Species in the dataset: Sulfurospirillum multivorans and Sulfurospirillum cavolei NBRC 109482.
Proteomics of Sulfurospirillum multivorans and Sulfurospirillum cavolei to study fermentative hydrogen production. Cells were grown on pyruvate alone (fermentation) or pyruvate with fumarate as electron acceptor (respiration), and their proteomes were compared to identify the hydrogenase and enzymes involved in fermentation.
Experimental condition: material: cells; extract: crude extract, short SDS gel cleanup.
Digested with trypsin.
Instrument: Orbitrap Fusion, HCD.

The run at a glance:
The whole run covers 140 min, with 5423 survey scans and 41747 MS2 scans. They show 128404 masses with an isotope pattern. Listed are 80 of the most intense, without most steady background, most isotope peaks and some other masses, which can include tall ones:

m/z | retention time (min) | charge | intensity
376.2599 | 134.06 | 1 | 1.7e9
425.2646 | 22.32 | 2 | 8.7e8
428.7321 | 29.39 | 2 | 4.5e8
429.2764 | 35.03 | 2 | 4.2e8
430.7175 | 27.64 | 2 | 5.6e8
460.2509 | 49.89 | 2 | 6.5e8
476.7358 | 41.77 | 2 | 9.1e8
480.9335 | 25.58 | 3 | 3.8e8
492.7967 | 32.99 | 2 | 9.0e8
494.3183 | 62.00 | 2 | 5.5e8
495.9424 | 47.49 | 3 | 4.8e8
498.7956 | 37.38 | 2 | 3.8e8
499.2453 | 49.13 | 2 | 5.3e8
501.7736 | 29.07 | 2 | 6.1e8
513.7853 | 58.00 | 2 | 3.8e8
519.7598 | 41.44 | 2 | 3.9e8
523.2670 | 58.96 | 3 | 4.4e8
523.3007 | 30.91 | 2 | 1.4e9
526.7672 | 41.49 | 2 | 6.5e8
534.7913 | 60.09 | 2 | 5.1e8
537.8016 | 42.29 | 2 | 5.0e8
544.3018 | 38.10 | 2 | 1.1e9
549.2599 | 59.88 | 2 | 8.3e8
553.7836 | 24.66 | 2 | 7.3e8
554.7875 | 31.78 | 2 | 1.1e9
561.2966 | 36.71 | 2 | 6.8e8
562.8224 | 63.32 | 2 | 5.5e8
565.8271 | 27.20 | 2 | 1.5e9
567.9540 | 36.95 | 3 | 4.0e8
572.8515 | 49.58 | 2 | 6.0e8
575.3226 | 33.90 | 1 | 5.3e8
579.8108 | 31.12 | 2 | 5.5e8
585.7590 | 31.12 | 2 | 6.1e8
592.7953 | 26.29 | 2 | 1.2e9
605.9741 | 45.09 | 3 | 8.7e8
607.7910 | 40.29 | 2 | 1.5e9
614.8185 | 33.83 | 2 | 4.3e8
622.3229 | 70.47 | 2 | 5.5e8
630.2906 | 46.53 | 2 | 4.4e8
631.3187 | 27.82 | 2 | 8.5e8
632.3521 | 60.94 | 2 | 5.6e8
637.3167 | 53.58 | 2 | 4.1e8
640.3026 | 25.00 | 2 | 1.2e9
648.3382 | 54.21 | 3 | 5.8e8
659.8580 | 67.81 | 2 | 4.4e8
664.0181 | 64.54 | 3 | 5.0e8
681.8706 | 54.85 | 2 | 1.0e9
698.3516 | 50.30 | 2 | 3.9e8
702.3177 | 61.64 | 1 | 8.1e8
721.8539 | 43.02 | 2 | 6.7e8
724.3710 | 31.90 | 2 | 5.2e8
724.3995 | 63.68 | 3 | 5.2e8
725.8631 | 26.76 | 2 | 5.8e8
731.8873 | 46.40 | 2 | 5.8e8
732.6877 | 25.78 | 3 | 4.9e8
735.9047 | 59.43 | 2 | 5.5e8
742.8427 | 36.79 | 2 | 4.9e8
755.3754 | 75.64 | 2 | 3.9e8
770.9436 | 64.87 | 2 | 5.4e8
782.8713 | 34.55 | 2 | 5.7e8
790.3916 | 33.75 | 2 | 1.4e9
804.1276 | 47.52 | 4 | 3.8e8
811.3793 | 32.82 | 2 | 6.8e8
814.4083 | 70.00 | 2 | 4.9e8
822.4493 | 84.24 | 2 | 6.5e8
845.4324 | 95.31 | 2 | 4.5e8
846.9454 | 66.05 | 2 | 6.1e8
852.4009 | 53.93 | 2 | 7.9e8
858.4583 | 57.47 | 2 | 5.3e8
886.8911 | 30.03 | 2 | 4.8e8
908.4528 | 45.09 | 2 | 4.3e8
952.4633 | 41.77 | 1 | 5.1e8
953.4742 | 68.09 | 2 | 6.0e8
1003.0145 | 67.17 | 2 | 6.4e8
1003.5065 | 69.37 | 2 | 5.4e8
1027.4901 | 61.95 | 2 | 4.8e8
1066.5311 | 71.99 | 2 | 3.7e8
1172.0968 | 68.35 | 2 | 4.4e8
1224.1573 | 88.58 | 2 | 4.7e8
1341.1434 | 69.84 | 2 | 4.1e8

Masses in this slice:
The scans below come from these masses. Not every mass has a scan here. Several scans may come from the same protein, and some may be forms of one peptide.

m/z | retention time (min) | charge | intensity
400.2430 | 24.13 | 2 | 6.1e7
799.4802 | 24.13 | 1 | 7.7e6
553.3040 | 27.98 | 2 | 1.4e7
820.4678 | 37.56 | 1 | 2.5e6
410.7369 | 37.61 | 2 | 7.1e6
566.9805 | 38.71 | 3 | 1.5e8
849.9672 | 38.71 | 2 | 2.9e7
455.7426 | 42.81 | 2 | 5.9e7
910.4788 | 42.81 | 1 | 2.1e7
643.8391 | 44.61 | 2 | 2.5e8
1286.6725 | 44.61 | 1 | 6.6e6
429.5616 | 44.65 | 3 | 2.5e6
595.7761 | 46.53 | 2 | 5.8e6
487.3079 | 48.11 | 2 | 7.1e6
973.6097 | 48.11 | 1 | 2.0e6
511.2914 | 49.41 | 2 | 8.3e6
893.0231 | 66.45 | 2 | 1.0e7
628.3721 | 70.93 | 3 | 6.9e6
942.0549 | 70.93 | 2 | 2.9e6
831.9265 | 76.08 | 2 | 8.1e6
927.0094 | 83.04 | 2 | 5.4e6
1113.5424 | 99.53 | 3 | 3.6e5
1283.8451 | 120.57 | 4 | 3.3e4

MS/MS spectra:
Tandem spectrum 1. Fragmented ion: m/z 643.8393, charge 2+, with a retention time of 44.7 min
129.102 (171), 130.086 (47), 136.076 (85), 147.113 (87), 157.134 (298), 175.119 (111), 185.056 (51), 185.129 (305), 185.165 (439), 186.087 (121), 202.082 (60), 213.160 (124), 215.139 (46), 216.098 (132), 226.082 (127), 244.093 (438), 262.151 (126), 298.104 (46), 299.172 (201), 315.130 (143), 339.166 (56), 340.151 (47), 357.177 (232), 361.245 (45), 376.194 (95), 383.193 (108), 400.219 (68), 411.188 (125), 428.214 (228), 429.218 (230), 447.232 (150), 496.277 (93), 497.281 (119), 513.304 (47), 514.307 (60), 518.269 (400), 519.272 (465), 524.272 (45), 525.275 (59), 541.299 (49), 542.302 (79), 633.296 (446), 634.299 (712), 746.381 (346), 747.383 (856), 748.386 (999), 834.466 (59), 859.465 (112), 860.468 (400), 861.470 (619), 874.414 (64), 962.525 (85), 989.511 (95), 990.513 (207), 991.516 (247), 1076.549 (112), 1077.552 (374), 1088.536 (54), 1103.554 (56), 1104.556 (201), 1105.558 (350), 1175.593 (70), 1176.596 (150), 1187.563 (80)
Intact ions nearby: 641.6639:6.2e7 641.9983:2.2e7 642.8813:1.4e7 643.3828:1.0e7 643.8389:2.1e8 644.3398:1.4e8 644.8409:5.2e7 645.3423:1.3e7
Best match: LANELLDAANSR (confidence 99%)
Fragment ions: y6 = 633.296, y5 = 518.269, y7 = 746.381, b2 = 185.129, a2 = 157.134, int. NEL = 357.177, y4-H2O = 429.218, b4 = 428.214, b3 = 299.172, y4 = 447.232, int. ANE = 315.130, y2 = 262.151, b4-NH3 = 411.188, y8 = 859.465, y1 = 175.119, y3 = 376.194, a4 = 400.219, int. NEL-H2O = 339.166, b5 = 541.299, a5 = 513.304, b5-NH3 = 524.272

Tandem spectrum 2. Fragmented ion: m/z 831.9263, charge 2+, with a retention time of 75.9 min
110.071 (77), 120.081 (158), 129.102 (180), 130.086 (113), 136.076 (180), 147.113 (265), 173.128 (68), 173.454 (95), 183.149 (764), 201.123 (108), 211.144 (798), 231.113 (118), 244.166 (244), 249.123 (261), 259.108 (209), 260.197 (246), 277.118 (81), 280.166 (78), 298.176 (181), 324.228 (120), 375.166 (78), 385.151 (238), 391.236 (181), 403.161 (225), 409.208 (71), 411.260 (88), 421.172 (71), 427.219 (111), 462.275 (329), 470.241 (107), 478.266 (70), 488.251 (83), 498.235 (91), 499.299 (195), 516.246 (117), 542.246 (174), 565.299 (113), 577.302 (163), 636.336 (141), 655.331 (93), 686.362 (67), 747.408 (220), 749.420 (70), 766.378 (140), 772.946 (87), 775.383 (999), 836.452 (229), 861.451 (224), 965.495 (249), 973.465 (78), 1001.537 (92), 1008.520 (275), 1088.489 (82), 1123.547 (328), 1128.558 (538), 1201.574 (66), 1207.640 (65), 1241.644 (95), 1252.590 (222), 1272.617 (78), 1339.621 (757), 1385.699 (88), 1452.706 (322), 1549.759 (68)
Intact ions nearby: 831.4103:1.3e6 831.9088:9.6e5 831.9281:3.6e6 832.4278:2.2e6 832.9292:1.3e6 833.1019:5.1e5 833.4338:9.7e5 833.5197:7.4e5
Best match: IPLSEDFNGLDAMLK (confidence 99%)
Fragment ions: y14^2 = 775.383, b2 = 211.144, a2 = 183.149, y12 = 1339.621, y4 = 462.275, y10 = 1123.547, y13 = 1452.706, y9 = 1008.520, y1 = 147.113, y2 = 260.197, y8 = 861.451, y11 = 1252.590, y7 = 747.408, int. PLS = 298.176, y3 = 391.236, y1-H2O = 129.102, int. PLSED = 542.246, y5 = 577.302, Imm-F = 120.081, y14-H2O^2 = 766.378, b3 = 324.228, y1-NH3 = 130.086, int. PLSE = 427.219, int. LS = 201.123, b6 = 655.331, b4 = 411.260, int. PLS-H2O = 280.166, b12 = 1272.617, b9 = 973.465, int. LS-CO = 173.128, y14 = 1549.759, b11 = 1201.574

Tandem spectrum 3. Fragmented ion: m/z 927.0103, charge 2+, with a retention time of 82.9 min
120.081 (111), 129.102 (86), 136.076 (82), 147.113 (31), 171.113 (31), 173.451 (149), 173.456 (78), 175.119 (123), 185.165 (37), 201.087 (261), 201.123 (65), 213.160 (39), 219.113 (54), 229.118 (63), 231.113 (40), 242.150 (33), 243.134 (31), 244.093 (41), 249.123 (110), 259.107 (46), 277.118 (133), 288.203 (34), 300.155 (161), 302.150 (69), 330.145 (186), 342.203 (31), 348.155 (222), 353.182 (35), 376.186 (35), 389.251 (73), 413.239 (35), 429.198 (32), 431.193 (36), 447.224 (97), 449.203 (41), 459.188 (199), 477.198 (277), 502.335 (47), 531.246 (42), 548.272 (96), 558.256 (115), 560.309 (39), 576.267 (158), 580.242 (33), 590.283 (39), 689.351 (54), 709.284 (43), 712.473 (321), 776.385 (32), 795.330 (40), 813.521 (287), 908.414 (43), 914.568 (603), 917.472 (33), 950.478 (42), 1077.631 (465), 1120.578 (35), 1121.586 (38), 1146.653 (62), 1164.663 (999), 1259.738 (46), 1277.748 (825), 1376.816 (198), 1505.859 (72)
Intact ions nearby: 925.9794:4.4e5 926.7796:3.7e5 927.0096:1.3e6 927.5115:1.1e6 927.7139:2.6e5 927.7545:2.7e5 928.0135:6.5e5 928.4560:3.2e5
Best match: EFAEVLSYTTPILTLR (confidence 99%)
Fragment ions: y10 = 1164.663, y11 = 1277.748, y8 = 914.568, y9 = 1077.631, y6 = 712.473, y7 = 813.521, b4 = 477.198, int. AE = 201.087, b3 = 348.155, b4-H2O = 459.188, y12 = 1376.816, b3-H2O = 330.145, int. AEV = 300.155, b5 = 576.267, b2 = 277.118, y1 = 175.119, b5-H2O = 558.256, Imm-F = 120.081, a2 = 249.123, int. FAEV = 447.224, a5 = 548.272, Imm-Y = 136.076, y3 = 389.251, y13 = 1505.859, int. LS = 201.123, int. EV = 229.118, y10-H2O = 1146.653, b6 = 689.351, int. FA = 219.113, y4 = 502.335, b2-H2O = 259.107, y11-H2O = 1259.738, a4 = 449.203, int. VL = 213.160, int. VL-CO = 185.165, int. AEVL = 413.239, y2 = 288.203, b7 = 776.385, int. EVL = 342.203

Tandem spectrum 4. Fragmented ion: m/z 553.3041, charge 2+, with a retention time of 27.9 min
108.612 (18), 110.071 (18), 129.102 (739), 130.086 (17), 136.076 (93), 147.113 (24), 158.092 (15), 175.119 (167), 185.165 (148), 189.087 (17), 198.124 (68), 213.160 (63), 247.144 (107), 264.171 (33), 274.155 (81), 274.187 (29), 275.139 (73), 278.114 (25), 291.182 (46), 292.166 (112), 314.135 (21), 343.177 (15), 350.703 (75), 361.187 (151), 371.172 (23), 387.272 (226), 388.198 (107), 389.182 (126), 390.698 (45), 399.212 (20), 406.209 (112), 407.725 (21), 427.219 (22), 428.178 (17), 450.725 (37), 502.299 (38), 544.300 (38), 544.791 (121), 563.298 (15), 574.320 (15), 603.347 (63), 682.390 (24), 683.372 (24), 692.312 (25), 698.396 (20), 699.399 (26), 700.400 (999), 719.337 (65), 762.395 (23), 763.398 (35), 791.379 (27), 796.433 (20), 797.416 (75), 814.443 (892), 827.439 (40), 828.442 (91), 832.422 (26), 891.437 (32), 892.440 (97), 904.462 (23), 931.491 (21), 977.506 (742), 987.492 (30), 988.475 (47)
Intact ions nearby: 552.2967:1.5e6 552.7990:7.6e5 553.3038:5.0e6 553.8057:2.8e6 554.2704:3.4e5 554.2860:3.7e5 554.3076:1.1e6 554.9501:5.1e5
Best match: KYNPTDIVR (confidence 99%)
Fragment ions: y6 = 700.400, y7 = 814.443, y8 = 977.506, y3 = 387.272, y1 = 175.119, int. IV-CO = 185.165, b3-NH3 = 389.182, precursor-NH3^2 = 544.791, b2 = 292.166, b3 = 406.209, b3-H2O = 388.198, Imm-Y = 136.076, b2-H2O = 274.155, y7-NH3 = 797.416, y6^2 = 350.703, b2-NH3 = 275.139, b6 = 719.337, y5 = 603.347, int. IV = 213.160, precursor-H2O^2 = 544.300, y4 = 502.299, a2 = 264.171, y2 = 274.187, b7 = 832.422, int. YN = 278.114, y6-H2O = 682.390, y6-NH3 = 683.372, int. PTDI = 427.219, y7^2 = 407.725, b8 = 931.491, int. PTD = 314.135, y7-H2O = 796.433, y7-NH3^2 = 399.212, int. NPTD = 428.178, y1-NH3 = 158.092

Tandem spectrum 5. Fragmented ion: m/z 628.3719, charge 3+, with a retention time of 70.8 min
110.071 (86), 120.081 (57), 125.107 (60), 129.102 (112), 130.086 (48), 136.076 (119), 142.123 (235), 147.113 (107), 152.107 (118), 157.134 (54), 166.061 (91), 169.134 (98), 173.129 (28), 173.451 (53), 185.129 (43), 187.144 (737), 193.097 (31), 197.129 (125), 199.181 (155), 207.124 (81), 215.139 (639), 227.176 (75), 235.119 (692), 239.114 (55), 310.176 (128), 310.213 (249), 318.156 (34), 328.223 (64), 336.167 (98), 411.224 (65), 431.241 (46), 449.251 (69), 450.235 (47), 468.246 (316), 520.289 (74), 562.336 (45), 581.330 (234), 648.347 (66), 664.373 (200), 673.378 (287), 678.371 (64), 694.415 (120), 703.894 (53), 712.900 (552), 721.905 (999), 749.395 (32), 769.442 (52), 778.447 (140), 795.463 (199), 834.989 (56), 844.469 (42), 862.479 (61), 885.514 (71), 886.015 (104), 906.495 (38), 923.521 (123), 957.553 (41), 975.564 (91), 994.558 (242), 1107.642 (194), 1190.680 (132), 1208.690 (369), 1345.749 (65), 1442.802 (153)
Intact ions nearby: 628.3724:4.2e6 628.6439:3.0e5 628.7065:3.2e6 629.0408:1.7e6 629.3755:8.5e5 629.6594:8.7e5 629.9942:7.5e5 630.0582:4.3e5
Best match: LTIIPHTLAQTLIGTYK (confidence 99%)
Fragment ions: y13^2 = 721.905, a2 = 187.144, int. PH = 235.119, b2 = 215.139, y13-H2O^2 = 712.900, y11 = 1208.690, y4 = 468.246, y12^2 = 673.378, b3-H2O = 310.213, y9 = 994.558, y5 = 581.330, y12-H2O^2 = 664.373, y7 = 795.463, y10 = 1107.642, int. II-CO = 199.181, y13 = 1442.802, y14^2 = 778.447, y11-H2O = 1190.680, y2 = 310.176, b2-H2O = 197.129, y8 = 923.521, y6 = 694.415, Imm-Y = 136.076, y1-H2O = 129.102, y1 = 147.113, y16^2 isotope = 886.015, int. PHT = 336.167, Imm-H = 110.071, int. PH-CO = 207.124, int. II = 227.176, int. PHTLA = 520.289, y16^2 = 885.514, int. IPHT = 449.251, int. PHTLAQ = 648.347, y12 = 1345.749, y3 = 411.224, b3 = 328.223, y15^2 = 834.989, int. HT = 239.114, int. LA-CO = 157.134, y14-H2O^2 = 769.442, y1-NH3 = 130.086, y4-H2O = 450.235, int. LA = 185.129, y8-NH3 = 906.495, int. PHT-H2O = 318.156

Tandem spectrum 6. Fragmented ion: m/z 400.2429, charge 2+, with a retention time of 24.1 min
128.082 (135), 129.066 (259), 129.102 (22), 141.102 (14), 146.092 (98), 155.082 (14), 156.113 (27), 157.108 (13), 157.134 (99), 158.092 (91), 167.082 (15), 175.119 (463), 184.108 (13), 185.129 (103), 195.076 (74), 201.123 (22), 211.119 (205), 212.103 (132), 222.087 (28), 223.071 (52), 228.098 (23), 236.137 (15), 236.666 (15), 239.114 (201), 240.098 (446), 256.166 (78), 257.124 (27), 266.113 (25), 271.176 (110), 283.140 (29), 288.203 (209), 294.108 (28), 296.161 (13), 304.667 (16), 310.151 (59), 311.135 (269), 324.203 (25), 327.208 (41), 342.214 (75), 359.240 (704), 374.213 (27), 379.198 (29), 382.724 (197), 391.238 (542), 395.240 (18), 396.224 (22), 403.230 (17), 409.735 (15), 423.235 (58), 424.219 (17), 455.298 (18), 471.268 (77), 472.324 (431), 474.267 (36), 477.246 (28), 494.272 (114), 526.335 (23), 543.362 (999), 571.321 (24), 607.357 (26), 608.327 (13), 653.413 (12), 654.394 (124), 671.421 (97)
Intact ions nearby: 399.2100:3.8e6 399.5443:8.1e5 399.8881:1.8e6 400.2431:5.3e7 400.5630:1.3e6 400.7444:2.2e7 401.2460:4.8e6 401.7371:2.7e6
Best match: QQALALR (confidence 99%)
Fragment ions: y5 = 543.362, y3 = 359.240, precursor-H2O^2 = 391.238, y1 = 175.119, b2-NH3 = 240.098, y4 = 472.324, b3-NH3 = 311.135, y2 = 288.203, b2-H2O = 239.114, y6-NH3 = 654.394, b5-H2O = 494.272, y2-NH3 = 271.176, int. AL = 185.129, int. AL-CO = 157.134, y6 = 671.421, y1-NH3 = 158.092, int. ALA = 256.166, y3-NH3 = 342.214, b3-H2O = 310.151, b4-H2O = 423.235, b2 = 257.124, b6-H2O = 607.357, y5-NH3 = 526.335, y4-NH3 = 455.298, b4-NH3 = 424.219, y4^2 = 236.666, y1-H2O = 157.108

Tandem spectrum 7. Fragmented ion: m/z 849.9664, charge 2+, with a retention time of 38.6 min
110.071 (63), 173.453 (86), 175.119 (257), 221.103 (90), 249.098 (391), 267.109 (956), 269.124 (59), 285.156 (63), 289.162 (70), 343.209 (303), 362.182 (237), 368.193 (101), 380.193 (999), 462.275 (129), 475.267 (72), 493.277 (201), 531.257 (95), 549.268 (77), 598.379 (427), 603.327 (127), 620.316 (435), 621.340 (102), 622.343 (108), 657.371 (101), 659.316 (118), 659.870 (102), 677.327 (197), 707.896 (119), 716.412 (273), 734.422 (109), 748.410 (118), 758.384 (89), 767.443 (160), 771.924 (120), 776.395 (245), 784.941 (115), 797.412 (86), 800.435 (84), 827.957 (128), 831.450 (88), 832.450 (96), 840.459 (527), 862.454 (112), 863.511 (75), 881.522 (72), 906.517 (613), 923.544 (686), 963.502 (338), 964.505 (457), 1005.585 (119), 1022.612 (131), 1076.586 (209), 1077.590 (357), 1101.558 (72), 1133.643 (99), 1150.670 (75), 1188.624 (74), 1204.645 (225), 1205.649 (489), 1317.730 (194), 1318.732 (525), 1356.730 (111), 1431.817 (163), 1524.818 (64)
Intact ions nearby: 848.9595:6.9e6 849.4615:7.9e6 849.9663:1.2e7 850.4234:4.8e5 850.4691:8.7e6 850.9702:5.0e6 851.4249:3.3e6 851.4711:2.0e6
Best match: VGGATYQVPVEVRPAR (confidence 99%)
Fragment ions: y8 = 923.544, y8-NH3 = 906.517, y5 = 598.379, y3 = 343.209, y1 = 175.119, b8 = 776.395, b7 = 677.327, y9 = 1022.612, y8^2 = 462.275, y14^2 = 771.924, y12^2 = 707.896, y9-NH3 = 1005.585, b7-H2O = 659.316, b13 = 1356.730, y11^2 = 657.371, b5-H2O = 368.193, y10-NH3 = 1133.643, b6-H2O = 531.257, b8-H2O = 758.384, y15^2 = 800.435, b6 = 549.268, y10 = 1150.670, b11 = 1101.558, b15 = 1524.818, b4 = 285.156

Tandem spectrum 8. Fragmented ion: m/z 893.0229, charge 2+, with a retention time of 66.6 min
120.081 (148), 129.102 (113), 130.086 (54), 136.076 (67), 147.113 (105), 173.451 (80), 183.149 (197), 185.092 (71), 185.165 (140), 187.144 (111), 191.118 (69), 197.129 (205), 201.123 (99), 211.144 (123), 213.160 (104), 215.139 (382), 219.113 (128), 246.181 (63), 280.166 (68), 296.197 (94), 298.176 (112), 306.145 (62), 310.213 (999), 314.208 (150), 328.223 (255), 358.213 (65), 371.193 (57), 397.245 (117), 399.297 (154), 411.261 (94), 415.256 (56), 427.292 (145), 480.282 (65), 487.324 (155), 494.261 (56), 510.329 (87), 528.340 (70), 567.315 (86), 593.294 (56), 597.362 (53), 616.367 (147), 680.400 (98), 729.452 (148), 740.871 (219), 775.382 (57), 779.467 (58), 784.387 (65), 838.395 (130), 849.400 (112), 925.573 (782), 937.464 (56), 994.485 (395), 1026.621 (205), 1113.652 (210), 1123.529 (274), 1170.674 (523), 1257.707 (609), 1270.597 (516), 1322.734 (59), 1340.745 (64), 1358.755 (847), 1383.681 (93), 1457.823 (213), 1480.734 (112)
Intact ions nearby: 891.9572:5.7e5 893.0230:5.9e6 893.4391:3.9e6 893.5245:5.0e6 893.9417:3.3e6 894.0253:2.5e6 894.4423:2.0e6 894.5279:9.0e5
Best match: LTIVTSGSTPVLEQIVK (confidence 99%)
Fragment ions: b3-H2O = 310.213, y13 = 1358.755, y8 = 925.573, y12 = 1257.707, y11 = 1170.674, b2 = 215.139, b3 = 328.223, y14 = 1457.823, y10 = 1113.652, b2-H2O = 197.129, y9 = 1026.621, y4 = 487.324, a4 = 399.297, int. TIV = 314.208, y6 = 729.452, y5 = 616.367, b4 = 427.292, int. IV-CO = 185.165, y1-H2O = 129.102, int. TPV = 298.176, a2 = 187.144, y1 = 147.113, int. IV = 213.160, int. VT = 201.123, int. PVLEQI = 680.400, int. TPVL = 411.261, int. TIV-H2O = 296.197, b5-H2O = 510.329, int. PVLEQ = 567.315, b5 = 528.340, int. TPV-H2O = 280.166, y13-H2O = 1340.745, y2 = 246.181, int. LEQ = 371.193, int. TIVT = 415.256, y1-NH3 = 130.086, b6-H2O = 597.362
Further peaks fit a co-eluting peptide: FASPIFEGVNTEEFAK [z=2] - b2 = 219.113, b3 = 306.145, y4 = 494.261, y7 = 838.395, y8 = 937.464, y9 = 994.485, y10 = 1123.529, y11 = 1270.597, y12 = 1383.681, y13 = 1480.734

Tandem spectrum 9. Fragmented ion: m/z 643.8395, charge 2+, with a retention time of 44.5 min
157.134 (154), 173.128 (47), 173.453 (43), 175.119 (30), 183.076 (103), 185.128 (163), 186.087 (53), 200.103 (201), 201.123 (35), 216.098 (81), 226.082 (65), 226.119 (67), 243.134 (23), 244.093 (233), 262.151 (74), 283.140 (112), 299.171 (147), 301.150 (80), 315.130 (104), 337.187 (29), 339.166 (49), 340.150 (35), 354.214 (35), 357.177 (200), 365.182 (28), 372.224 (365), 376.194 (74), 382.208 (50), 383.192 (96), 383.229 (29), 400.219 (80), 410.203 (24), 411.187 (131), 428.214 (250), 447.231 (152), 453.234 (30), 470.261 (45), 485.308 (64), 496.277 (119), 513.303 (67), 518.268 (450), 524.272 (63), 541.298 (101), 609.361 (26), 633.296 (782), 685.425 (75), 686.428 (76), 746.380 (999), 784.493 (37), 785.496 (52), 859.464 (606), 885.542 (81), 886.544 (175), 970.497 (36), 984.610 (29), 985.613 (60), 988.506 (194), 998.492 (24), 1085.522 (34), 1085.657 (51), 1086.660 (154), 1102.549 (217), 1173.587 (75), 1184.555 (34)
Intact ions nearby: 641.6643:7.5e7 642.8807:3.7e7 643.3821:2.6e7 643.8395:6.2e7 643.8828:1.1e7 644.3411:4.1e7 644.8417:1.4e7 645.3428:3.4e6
The same precursor as scan 1 and at about the same time. The peaks in common include scan 1's y1, y2, y3, y4, y5, y6, y7 and y8.
Best match: LANELLDAANSR (confidence 99%)
Fragment ions: y7 = 746.380, y6 = 633.296, y8 = 859.464, y5 = 518.268, b4 = 428.214, int. NE = 244.093, y10 = 1102.549, int. NEL = 357.177, y9 = 988.506, b2 = 185.128, a2 = 157.134, y4 = 447.231, b3 = 299.171, b4-NH3 = 411.187, int. ANE = 315.130, b5 = 541.298, int. NE-CO = 216.098, a4 = 400.219, y11 = 1173.587, y3 = 376.194, y2 = 262.151, a5 = 513.303, int. NE-H2O = 226.082, b5-NH3 = 524.272, int. AN = 186.087, int. NEL-H2O = 339.166, int. NELL = 470.261, y9-H2O = 970.497, y10-NH3 = 1085.522, y1 = 175.119, y7-NH3^2 = 365.182, b4-H2O = 410.203, int. EL = 243.134

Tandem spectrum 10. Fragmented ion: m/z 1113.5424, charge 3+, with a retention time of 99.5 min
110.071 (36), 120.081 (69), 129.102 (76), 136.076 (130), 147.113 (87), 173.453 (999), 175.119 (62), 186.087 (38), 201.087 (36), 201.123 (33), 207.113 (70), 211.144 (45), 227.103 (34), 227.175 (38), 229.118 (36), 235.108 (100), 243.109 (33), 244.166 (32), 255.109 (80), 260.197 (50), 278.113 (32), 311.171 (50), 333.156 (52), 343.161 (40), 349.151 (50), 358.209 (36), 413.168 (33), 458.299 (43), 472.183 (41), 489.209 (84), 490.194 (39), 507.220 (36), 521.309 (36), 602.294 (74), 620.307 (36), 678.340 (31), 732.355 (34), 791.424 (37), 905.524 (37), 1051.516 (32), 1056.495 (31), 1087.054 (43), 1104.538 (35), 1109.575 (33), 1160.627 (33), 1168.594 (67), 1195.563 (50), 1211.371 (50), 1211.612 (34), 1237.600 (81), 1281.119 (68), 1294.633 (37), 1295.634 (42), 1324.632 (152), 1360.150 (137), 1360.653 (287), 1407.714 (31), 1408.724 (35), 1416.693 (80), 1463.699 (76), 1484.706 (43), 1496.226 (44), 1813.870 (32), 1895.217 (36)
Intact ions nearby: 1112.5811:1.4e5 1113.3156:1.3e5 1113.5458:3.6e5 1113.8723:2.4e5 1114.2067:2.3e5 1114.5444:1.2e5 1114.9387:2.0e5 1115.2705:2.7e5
Best match: AYNGTIASSGEDFIVVMVADDYDRIDNFLK (confidence 90%)
Fragment ions: y24^2 isotope = 1360.653, y23^2 = 1324.632, y24^2 = 1360.150, Imm-Y = 136.076, b2 = 235.108, y1 = 147.113, b5-H2O = 489.209, y21^2 = 1237.600, y25^2 = 1416.693, y1-H2O = 129.102, b6-H2O = 602.294, a2 = 207.113, Imm-F = 120.081, y22^2 = 1281.119, b3 = 349.151, y2 = 260.197, y18^2 = 1087.054, y12 = 1484.706, int. IDN = 343.161, b5-NH3 = 490.194, y7 = 905.524, b5 = 507.220, b6 = 620.307, y4 = 521.309, y15 = 1813.870

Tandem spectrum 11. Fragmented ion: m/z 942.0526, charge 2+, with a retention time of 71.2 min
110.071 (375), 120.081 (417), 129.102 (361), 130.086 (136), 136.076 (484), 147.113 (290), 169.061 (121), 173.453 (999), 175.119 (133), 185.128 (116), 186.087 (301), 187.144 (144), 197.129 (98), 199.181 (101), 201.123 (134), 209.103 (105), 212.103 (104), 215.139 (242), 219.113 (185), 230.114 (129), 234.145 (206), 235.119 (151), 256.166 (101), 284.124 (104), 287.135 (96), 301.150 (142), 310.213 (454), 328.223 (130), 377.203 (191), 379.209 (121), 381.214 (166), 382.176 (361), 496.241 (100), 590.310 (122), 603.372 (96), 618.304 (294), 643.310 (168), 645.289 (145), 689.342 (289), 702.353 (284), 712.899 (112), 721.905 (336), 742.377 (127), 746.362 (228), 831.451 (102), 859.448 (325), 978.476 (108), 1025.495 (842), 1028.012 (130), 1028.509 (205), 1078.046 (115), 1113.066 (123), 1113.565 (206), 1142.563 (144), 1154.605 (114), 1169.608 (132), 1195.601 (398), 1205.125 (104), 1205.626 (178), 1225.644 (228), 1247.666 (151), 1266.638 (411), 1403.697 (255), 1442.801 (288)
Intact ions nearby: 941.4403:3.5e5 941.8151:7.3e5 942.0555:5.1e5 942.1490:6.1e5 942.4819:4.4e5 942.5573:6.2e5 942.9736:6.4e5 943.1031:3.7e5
The same neutral mass as scan 5, at another charge and at about the same time. Shared peaks include that scan's b2, b3, y1, y13 and y13^2.
Best match: LTIIPHTLAQTLIGTYK (confidence 90%)
Fragment ions: Imm-Y = 136.076, b3-H2O = 310.213, Imm-H = 110.071, y1-H2O = 129.102, y13^2 = 721.905, y1 = 147.113, y13 = 1442.801, b2 = 215.139, a2 = 187.144, int. AQT = 301.150, y1-NH3 = 130.086, b3 = 328.223, y13-H2O^2 = 712.899, b2-H2O = 197.129

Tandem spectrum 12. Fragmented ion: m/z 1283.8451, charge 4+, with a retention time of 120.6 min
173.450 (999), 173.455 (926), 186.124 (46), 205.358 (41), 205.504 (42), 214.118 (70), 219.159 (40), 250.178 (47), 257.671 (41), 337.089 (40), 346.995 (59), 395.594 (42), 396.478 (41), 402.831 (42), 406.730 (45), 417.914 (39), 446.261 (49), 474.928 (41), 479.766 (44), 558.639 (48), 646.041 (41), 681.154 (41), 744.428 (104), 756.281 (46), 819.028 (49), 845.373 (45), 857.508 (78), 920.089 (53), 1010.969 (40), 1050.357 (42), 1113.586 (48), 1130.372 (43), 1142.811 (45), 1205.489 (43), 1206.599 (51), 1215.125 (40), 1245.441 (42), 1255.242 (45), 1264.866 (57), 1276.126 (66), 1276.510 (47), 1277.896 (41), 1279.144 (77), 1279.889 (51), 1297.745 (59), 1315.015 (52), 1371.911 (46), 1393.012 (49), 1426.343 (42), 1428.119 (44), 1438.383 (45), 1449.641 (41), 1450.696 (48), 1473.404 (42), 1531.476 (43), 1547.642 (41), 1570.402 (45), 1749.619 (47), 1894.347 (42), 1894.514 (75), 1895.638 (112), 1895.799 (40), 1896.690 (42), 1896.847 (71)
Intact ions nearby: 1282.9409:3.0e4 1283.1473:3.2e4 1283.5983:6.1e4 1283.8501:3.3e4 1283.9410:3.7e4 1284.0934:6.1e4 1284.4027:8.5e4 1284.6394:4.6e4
Best match: unidentified

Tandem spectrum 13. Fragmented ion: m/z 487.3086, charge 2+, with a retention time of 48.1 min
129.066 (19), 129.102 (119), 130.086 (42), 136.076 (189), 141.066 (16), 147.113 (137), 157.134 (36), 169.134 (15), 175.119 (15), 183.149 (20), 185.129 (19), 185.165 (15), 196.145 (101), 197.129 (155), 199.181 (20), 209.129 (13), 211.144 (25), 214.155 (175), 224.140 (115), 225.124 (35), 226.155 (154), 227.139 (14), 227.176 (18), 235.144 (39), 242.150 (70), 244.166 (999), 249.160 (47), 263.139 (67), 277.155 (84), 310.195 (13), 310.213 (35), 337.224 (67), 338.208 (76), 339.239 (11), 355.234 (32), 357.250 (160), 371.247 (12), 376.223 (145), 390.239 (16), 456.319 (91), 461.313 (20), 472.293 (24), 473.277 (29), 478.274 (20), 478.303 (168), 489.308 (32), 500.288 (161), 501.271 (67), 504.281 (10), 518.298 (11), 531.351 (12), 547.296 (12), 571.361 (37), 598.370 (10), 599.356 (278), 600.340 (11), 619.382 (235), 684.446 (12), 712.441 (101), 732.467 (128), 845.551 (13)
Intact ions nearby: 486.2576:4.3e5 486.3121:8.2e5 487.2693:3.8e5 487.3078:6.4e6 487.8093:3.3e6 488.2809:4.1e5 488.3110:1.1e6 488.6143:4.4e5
Best match: QLIYVIPK (confidence 99%)
Fragment ions: y2 = 244.166, b5-H2O = 599.356, y5 = 619.382, Imm-Y = 136.076, a2 = 214.155, precursor-H2O^2 = 478.303, b4-H2O = 500.288, y3 = 357.250, y2-H2O = 226.155, int. IYV = 376.223, y1 = 147.113, y6 = 732.467, y1-H2O = 129.102, b2-H2O = 224.140, b6-H2O = 712.441, y4 = 456.319, int. IY = 277.155, b3-NH3 = 338.208, b2 = 242.150, int. YV = 263.139, b3-H2O = 337.224, b4-NH3 = 501.271, int. IY-CO = 249.160, y1-NH3 = 130.086, int. YV-CO = 235.144, int. VIP = 310.213, b2-NH3 = 225.124, int. LIYV = 489.308, b3 = 355.234, int. YVIP = 473.277, int. IP = 211.144, int. LI-CO = 199.181, int. IP-CO = 183.149, int. LI = 227.176, int. LIY = 390.239, y2-NH3 = 227.139, y7 = 845.551, y5^2 = 310.195, y3-H2O = 339.239, b4 = 518.298, b5-NH3 = 600.340

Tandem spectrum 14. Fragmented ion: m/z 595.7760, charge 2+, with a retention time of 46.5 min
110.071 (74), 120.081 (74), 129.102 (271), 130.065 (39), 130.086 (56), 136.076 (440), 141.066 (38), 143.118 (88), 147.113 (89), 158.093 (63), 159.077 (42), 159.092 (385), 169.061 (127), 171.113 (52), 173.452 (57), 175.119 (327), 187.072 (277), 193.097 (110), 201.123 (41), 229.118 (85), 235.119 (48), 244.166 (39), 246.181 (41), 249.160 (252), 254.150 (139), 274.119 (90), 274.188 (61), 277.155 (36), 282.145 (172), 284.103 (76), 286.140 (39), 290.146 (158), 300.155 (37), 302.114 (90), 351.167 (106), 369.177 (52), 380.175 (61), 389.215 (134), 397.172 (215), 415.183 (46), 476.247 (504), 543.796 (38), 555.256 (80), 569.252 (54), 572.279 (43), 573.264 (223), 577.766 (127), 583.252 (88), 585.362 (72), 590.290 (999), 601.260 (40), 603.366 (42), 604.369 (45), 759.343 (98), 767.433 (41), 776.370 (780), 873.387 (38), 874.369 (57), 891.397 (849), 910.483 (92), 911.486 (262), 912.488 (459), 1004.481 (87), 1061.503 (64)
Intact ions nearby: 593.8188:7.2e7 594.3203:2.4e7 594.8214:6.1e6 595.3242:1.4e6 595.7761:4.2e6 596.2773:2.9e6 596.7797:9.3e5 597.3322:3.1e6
Best match: EGLDWNSVDR (confidence 99%)
Fragment ions: y5 = 590.290, y7 = 891.397, y6 = 776.370, y4 = 476.247, Imm-W = 159.092, y1 = 175.119, b2 = 187.072, y5-NH3 = 573.264, b4-H2O = 397.172, b3-H2O = 282.145, y2 = 290.146, y3 = 389.215, b2-H2O = 169.061, y6-NH3 = 759.343, int. DW = 302.114, int. DW-CO = 274.119, int. GL-CO = 143.118, b5-H2O = 583.252, y8 = 1004.481, int. LD = 229.118, y9 = 1061.503, y1-NH3 = 158.093, y6-NH3^2 = 380.175, y7-NH3 = 874.369, int. GL = 171.113, b4 = 415.183, y5-H2O = 572.279, a2 = 159.077, int. LD-CO = 201.123, b5 = 601.260, int. GLD = 286.140, y7-H2O = 873.387, b3 = 300.155

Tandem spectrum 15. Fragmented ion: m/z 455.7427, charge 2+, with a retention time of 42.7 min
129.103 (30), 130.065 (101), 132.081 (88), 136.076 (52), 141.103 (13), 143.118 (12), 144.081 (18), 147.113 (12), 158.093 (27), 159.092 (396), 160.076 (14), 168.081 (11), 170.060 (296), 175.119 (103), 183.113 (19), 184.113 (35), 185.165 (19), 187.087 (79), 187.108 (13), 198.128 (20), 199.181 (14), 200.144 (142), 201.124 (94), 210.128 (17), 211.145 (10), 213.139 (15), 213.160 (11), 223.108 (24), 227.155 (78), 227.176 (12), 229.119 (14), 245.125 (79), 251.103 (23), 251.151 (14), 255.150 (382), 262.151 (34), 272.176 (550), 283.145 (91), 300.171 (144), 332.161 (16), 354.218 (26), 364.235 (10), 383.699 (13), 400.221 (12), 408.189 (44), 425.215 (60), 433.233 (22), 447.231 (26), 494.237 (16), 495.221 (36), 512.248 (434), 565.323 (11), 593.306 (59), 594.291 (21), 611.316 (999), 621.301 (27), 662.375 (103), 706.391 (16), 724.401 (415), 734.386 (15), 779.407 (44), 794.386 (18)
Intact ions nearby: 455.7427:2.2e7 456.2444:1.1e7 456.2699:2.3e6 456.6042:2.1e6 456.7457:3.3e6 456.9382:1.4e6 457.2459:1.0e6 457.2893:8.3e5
Best match: WLVSYSR (confidence 99%)
Fragment ions: y5 = 611.316, a2 = 272.176, y4 = 512.248, y6 = 724.401, Imm-W = 159.092, b2 = 300.171, y1 = 175.119, y2-NH3 = 245.125, y3 = 425.215, y5-H2O = 593.306, Imm-Y = 136.076, y3-NH3 = 408.189, y4-NH3 = 495.221, y2 = 262.151, y1-NH3 = 158.093, precursor-NH3^2 = 447.231, int. SY-CO = 223.108, int. SY = 251.103, y5-NH3 = 594.291, int. LV-CO = 185.165, y6-H2O = 706.391, y4-H2O = 494.237, int. VS = 187.108, int. LV = 213.160

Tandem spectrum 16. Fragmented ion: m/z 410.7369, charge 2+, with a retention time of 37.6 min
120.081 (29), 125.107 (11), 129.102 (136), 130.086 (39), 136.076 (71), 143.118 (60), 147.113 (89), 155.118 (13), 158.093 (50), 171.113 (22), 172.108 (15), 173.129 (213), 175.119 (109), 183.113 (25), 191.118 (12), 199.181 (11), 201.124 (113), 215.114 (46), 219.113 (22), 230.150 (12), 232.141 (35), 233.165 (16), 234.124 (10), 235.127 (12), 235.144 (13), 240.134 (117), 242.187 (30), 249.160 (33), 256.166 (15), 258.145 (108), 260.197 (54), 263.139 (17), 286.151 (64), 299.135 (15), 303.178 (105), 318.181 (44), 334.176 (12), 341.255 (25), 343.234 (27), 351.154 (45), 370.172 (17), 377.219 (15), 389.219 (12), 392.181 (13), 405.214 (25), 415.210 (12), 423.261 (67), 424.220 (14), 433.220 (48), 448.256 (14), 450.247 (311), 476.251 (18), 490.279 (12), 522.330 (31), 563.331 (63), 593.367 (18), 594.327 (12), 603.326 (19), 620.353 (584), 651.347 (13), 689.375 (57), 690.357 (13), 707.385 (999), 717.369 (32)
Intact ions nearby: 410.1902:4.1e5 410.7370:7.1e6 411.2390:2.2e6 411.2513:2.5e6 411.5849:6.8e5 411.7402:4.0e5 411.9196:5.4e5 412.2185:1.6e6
Best match: ISGLFAGR (confidence 99%)
Fragment ions: y7 = 707.385, y6 = 620.353, y4 = 450.247, a2 = 173.129, b3-H2O = 240.134, b2 = 201.124, y1 = 175.119, b3 = 258.145, y3 = 303.178, y3-NH3 = 286.151, y5 = 563.331, int. GL-CO = 143.118, y7-H2O = 689.375, y1-NH3 = 158.093, y4-NH3 = 433.220, y2-NH3 = 215.114, int. GLF = 318.181, y2 = 232.141, Imm-F = 120.081, b2-H2O = 183.113, int. SGLF = 405.214, int. GL = 171.113, int. FA = 219.113, y6-NH3 = 603.326, y7-NH3 = 690.357, int. FA-CO = 191.118, a3 = 230.150, int. GLFA = 389.219
Further peaks fit a co-eluting peptide: LKVPSNAVYLK [z=3] - y1 = 147.113, b2 = 242.187, y2 = 260.197, b3 = 341.255, y3 = 423.261, y4 = 522.330, y5 = 593.367

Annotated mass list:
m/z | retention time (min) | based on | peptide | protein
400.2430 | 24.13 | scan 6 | QQALALR | rpsG
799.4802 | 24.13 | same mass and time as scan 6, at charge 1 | QQALALR | rpsG
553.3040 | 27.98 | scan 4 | KYNPTDIVR | ilvH
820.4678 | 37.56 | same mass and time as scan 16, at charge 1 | ISGLFAGR | ilvH
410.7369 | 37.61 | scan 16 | ISGLFAGR | ilvH
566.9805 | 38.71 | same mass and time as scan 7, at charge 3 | VGGATYQVPVEVRPAR | rpsG
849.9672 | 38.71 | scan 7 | VGGATYQVPVEVRPAR | rpsG
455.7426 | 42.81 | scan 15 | WLVSYSR | rpsG
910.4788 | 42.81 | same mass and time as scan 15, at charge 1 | WLVSYSR | rpsG
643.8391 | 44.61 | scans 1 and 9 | LANELLDAANSR | rpsG
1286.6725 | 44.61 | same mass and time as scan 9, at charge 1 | LANELLDAANSR | rpsG
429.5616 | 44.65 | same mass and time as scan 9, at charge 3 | LANELLDAANSR | rpsG
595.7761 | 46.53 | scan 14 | EGLDWNSVDR | ribE
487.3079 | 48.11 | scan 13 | QLIYVIPK | ribE
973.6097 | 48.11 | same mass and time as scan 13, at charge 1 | QLIYVIPK | ribE
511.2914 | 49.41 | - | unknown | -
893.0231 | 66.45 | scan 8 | LTIVTSGSTPVLEQIVK | ilvH
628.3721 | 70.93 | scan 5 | LTIIPHTLAQTLIGTYK | ribE
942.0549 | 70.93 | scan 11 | LTIIPHTLAQTLIGTYK | ribE
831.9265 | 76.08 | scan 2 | IPLSEDFNGLDAMLK | ilvH
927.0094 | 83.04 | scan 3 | EFAEVLSYTTPILTLR | ribE
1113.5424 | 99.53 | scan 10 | AYNGTIASSGEDFIVVMVADDYDRIDNFLK | ilvH
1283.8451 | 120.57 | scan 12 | unknown | -

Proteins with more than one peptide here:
- Scans 1, 6, 7, 9 and 15: 4 peptides of Small ribosomal subunit protein uS7 (rpsG, A0AA86AK67). These scans cover residues 80-109 and 120-131 of its 156 residues.
- Scans 2, 4, 8, 10 and 16: 5 peptides of Acetolactate synthase small subunit (ilvH, A0AA86AN98). These scans cover residues 22-29, 49-65, 92-136 and 140-148 of its 156 residues.
- Scans 3, 5, 11, 13 and 14: 4 peptides of Riboflavin synthase (ribE, A0AA86E0H6). These scans cover residues 8-23, 119-126, 148-164 and 188-197 of its 202 residues.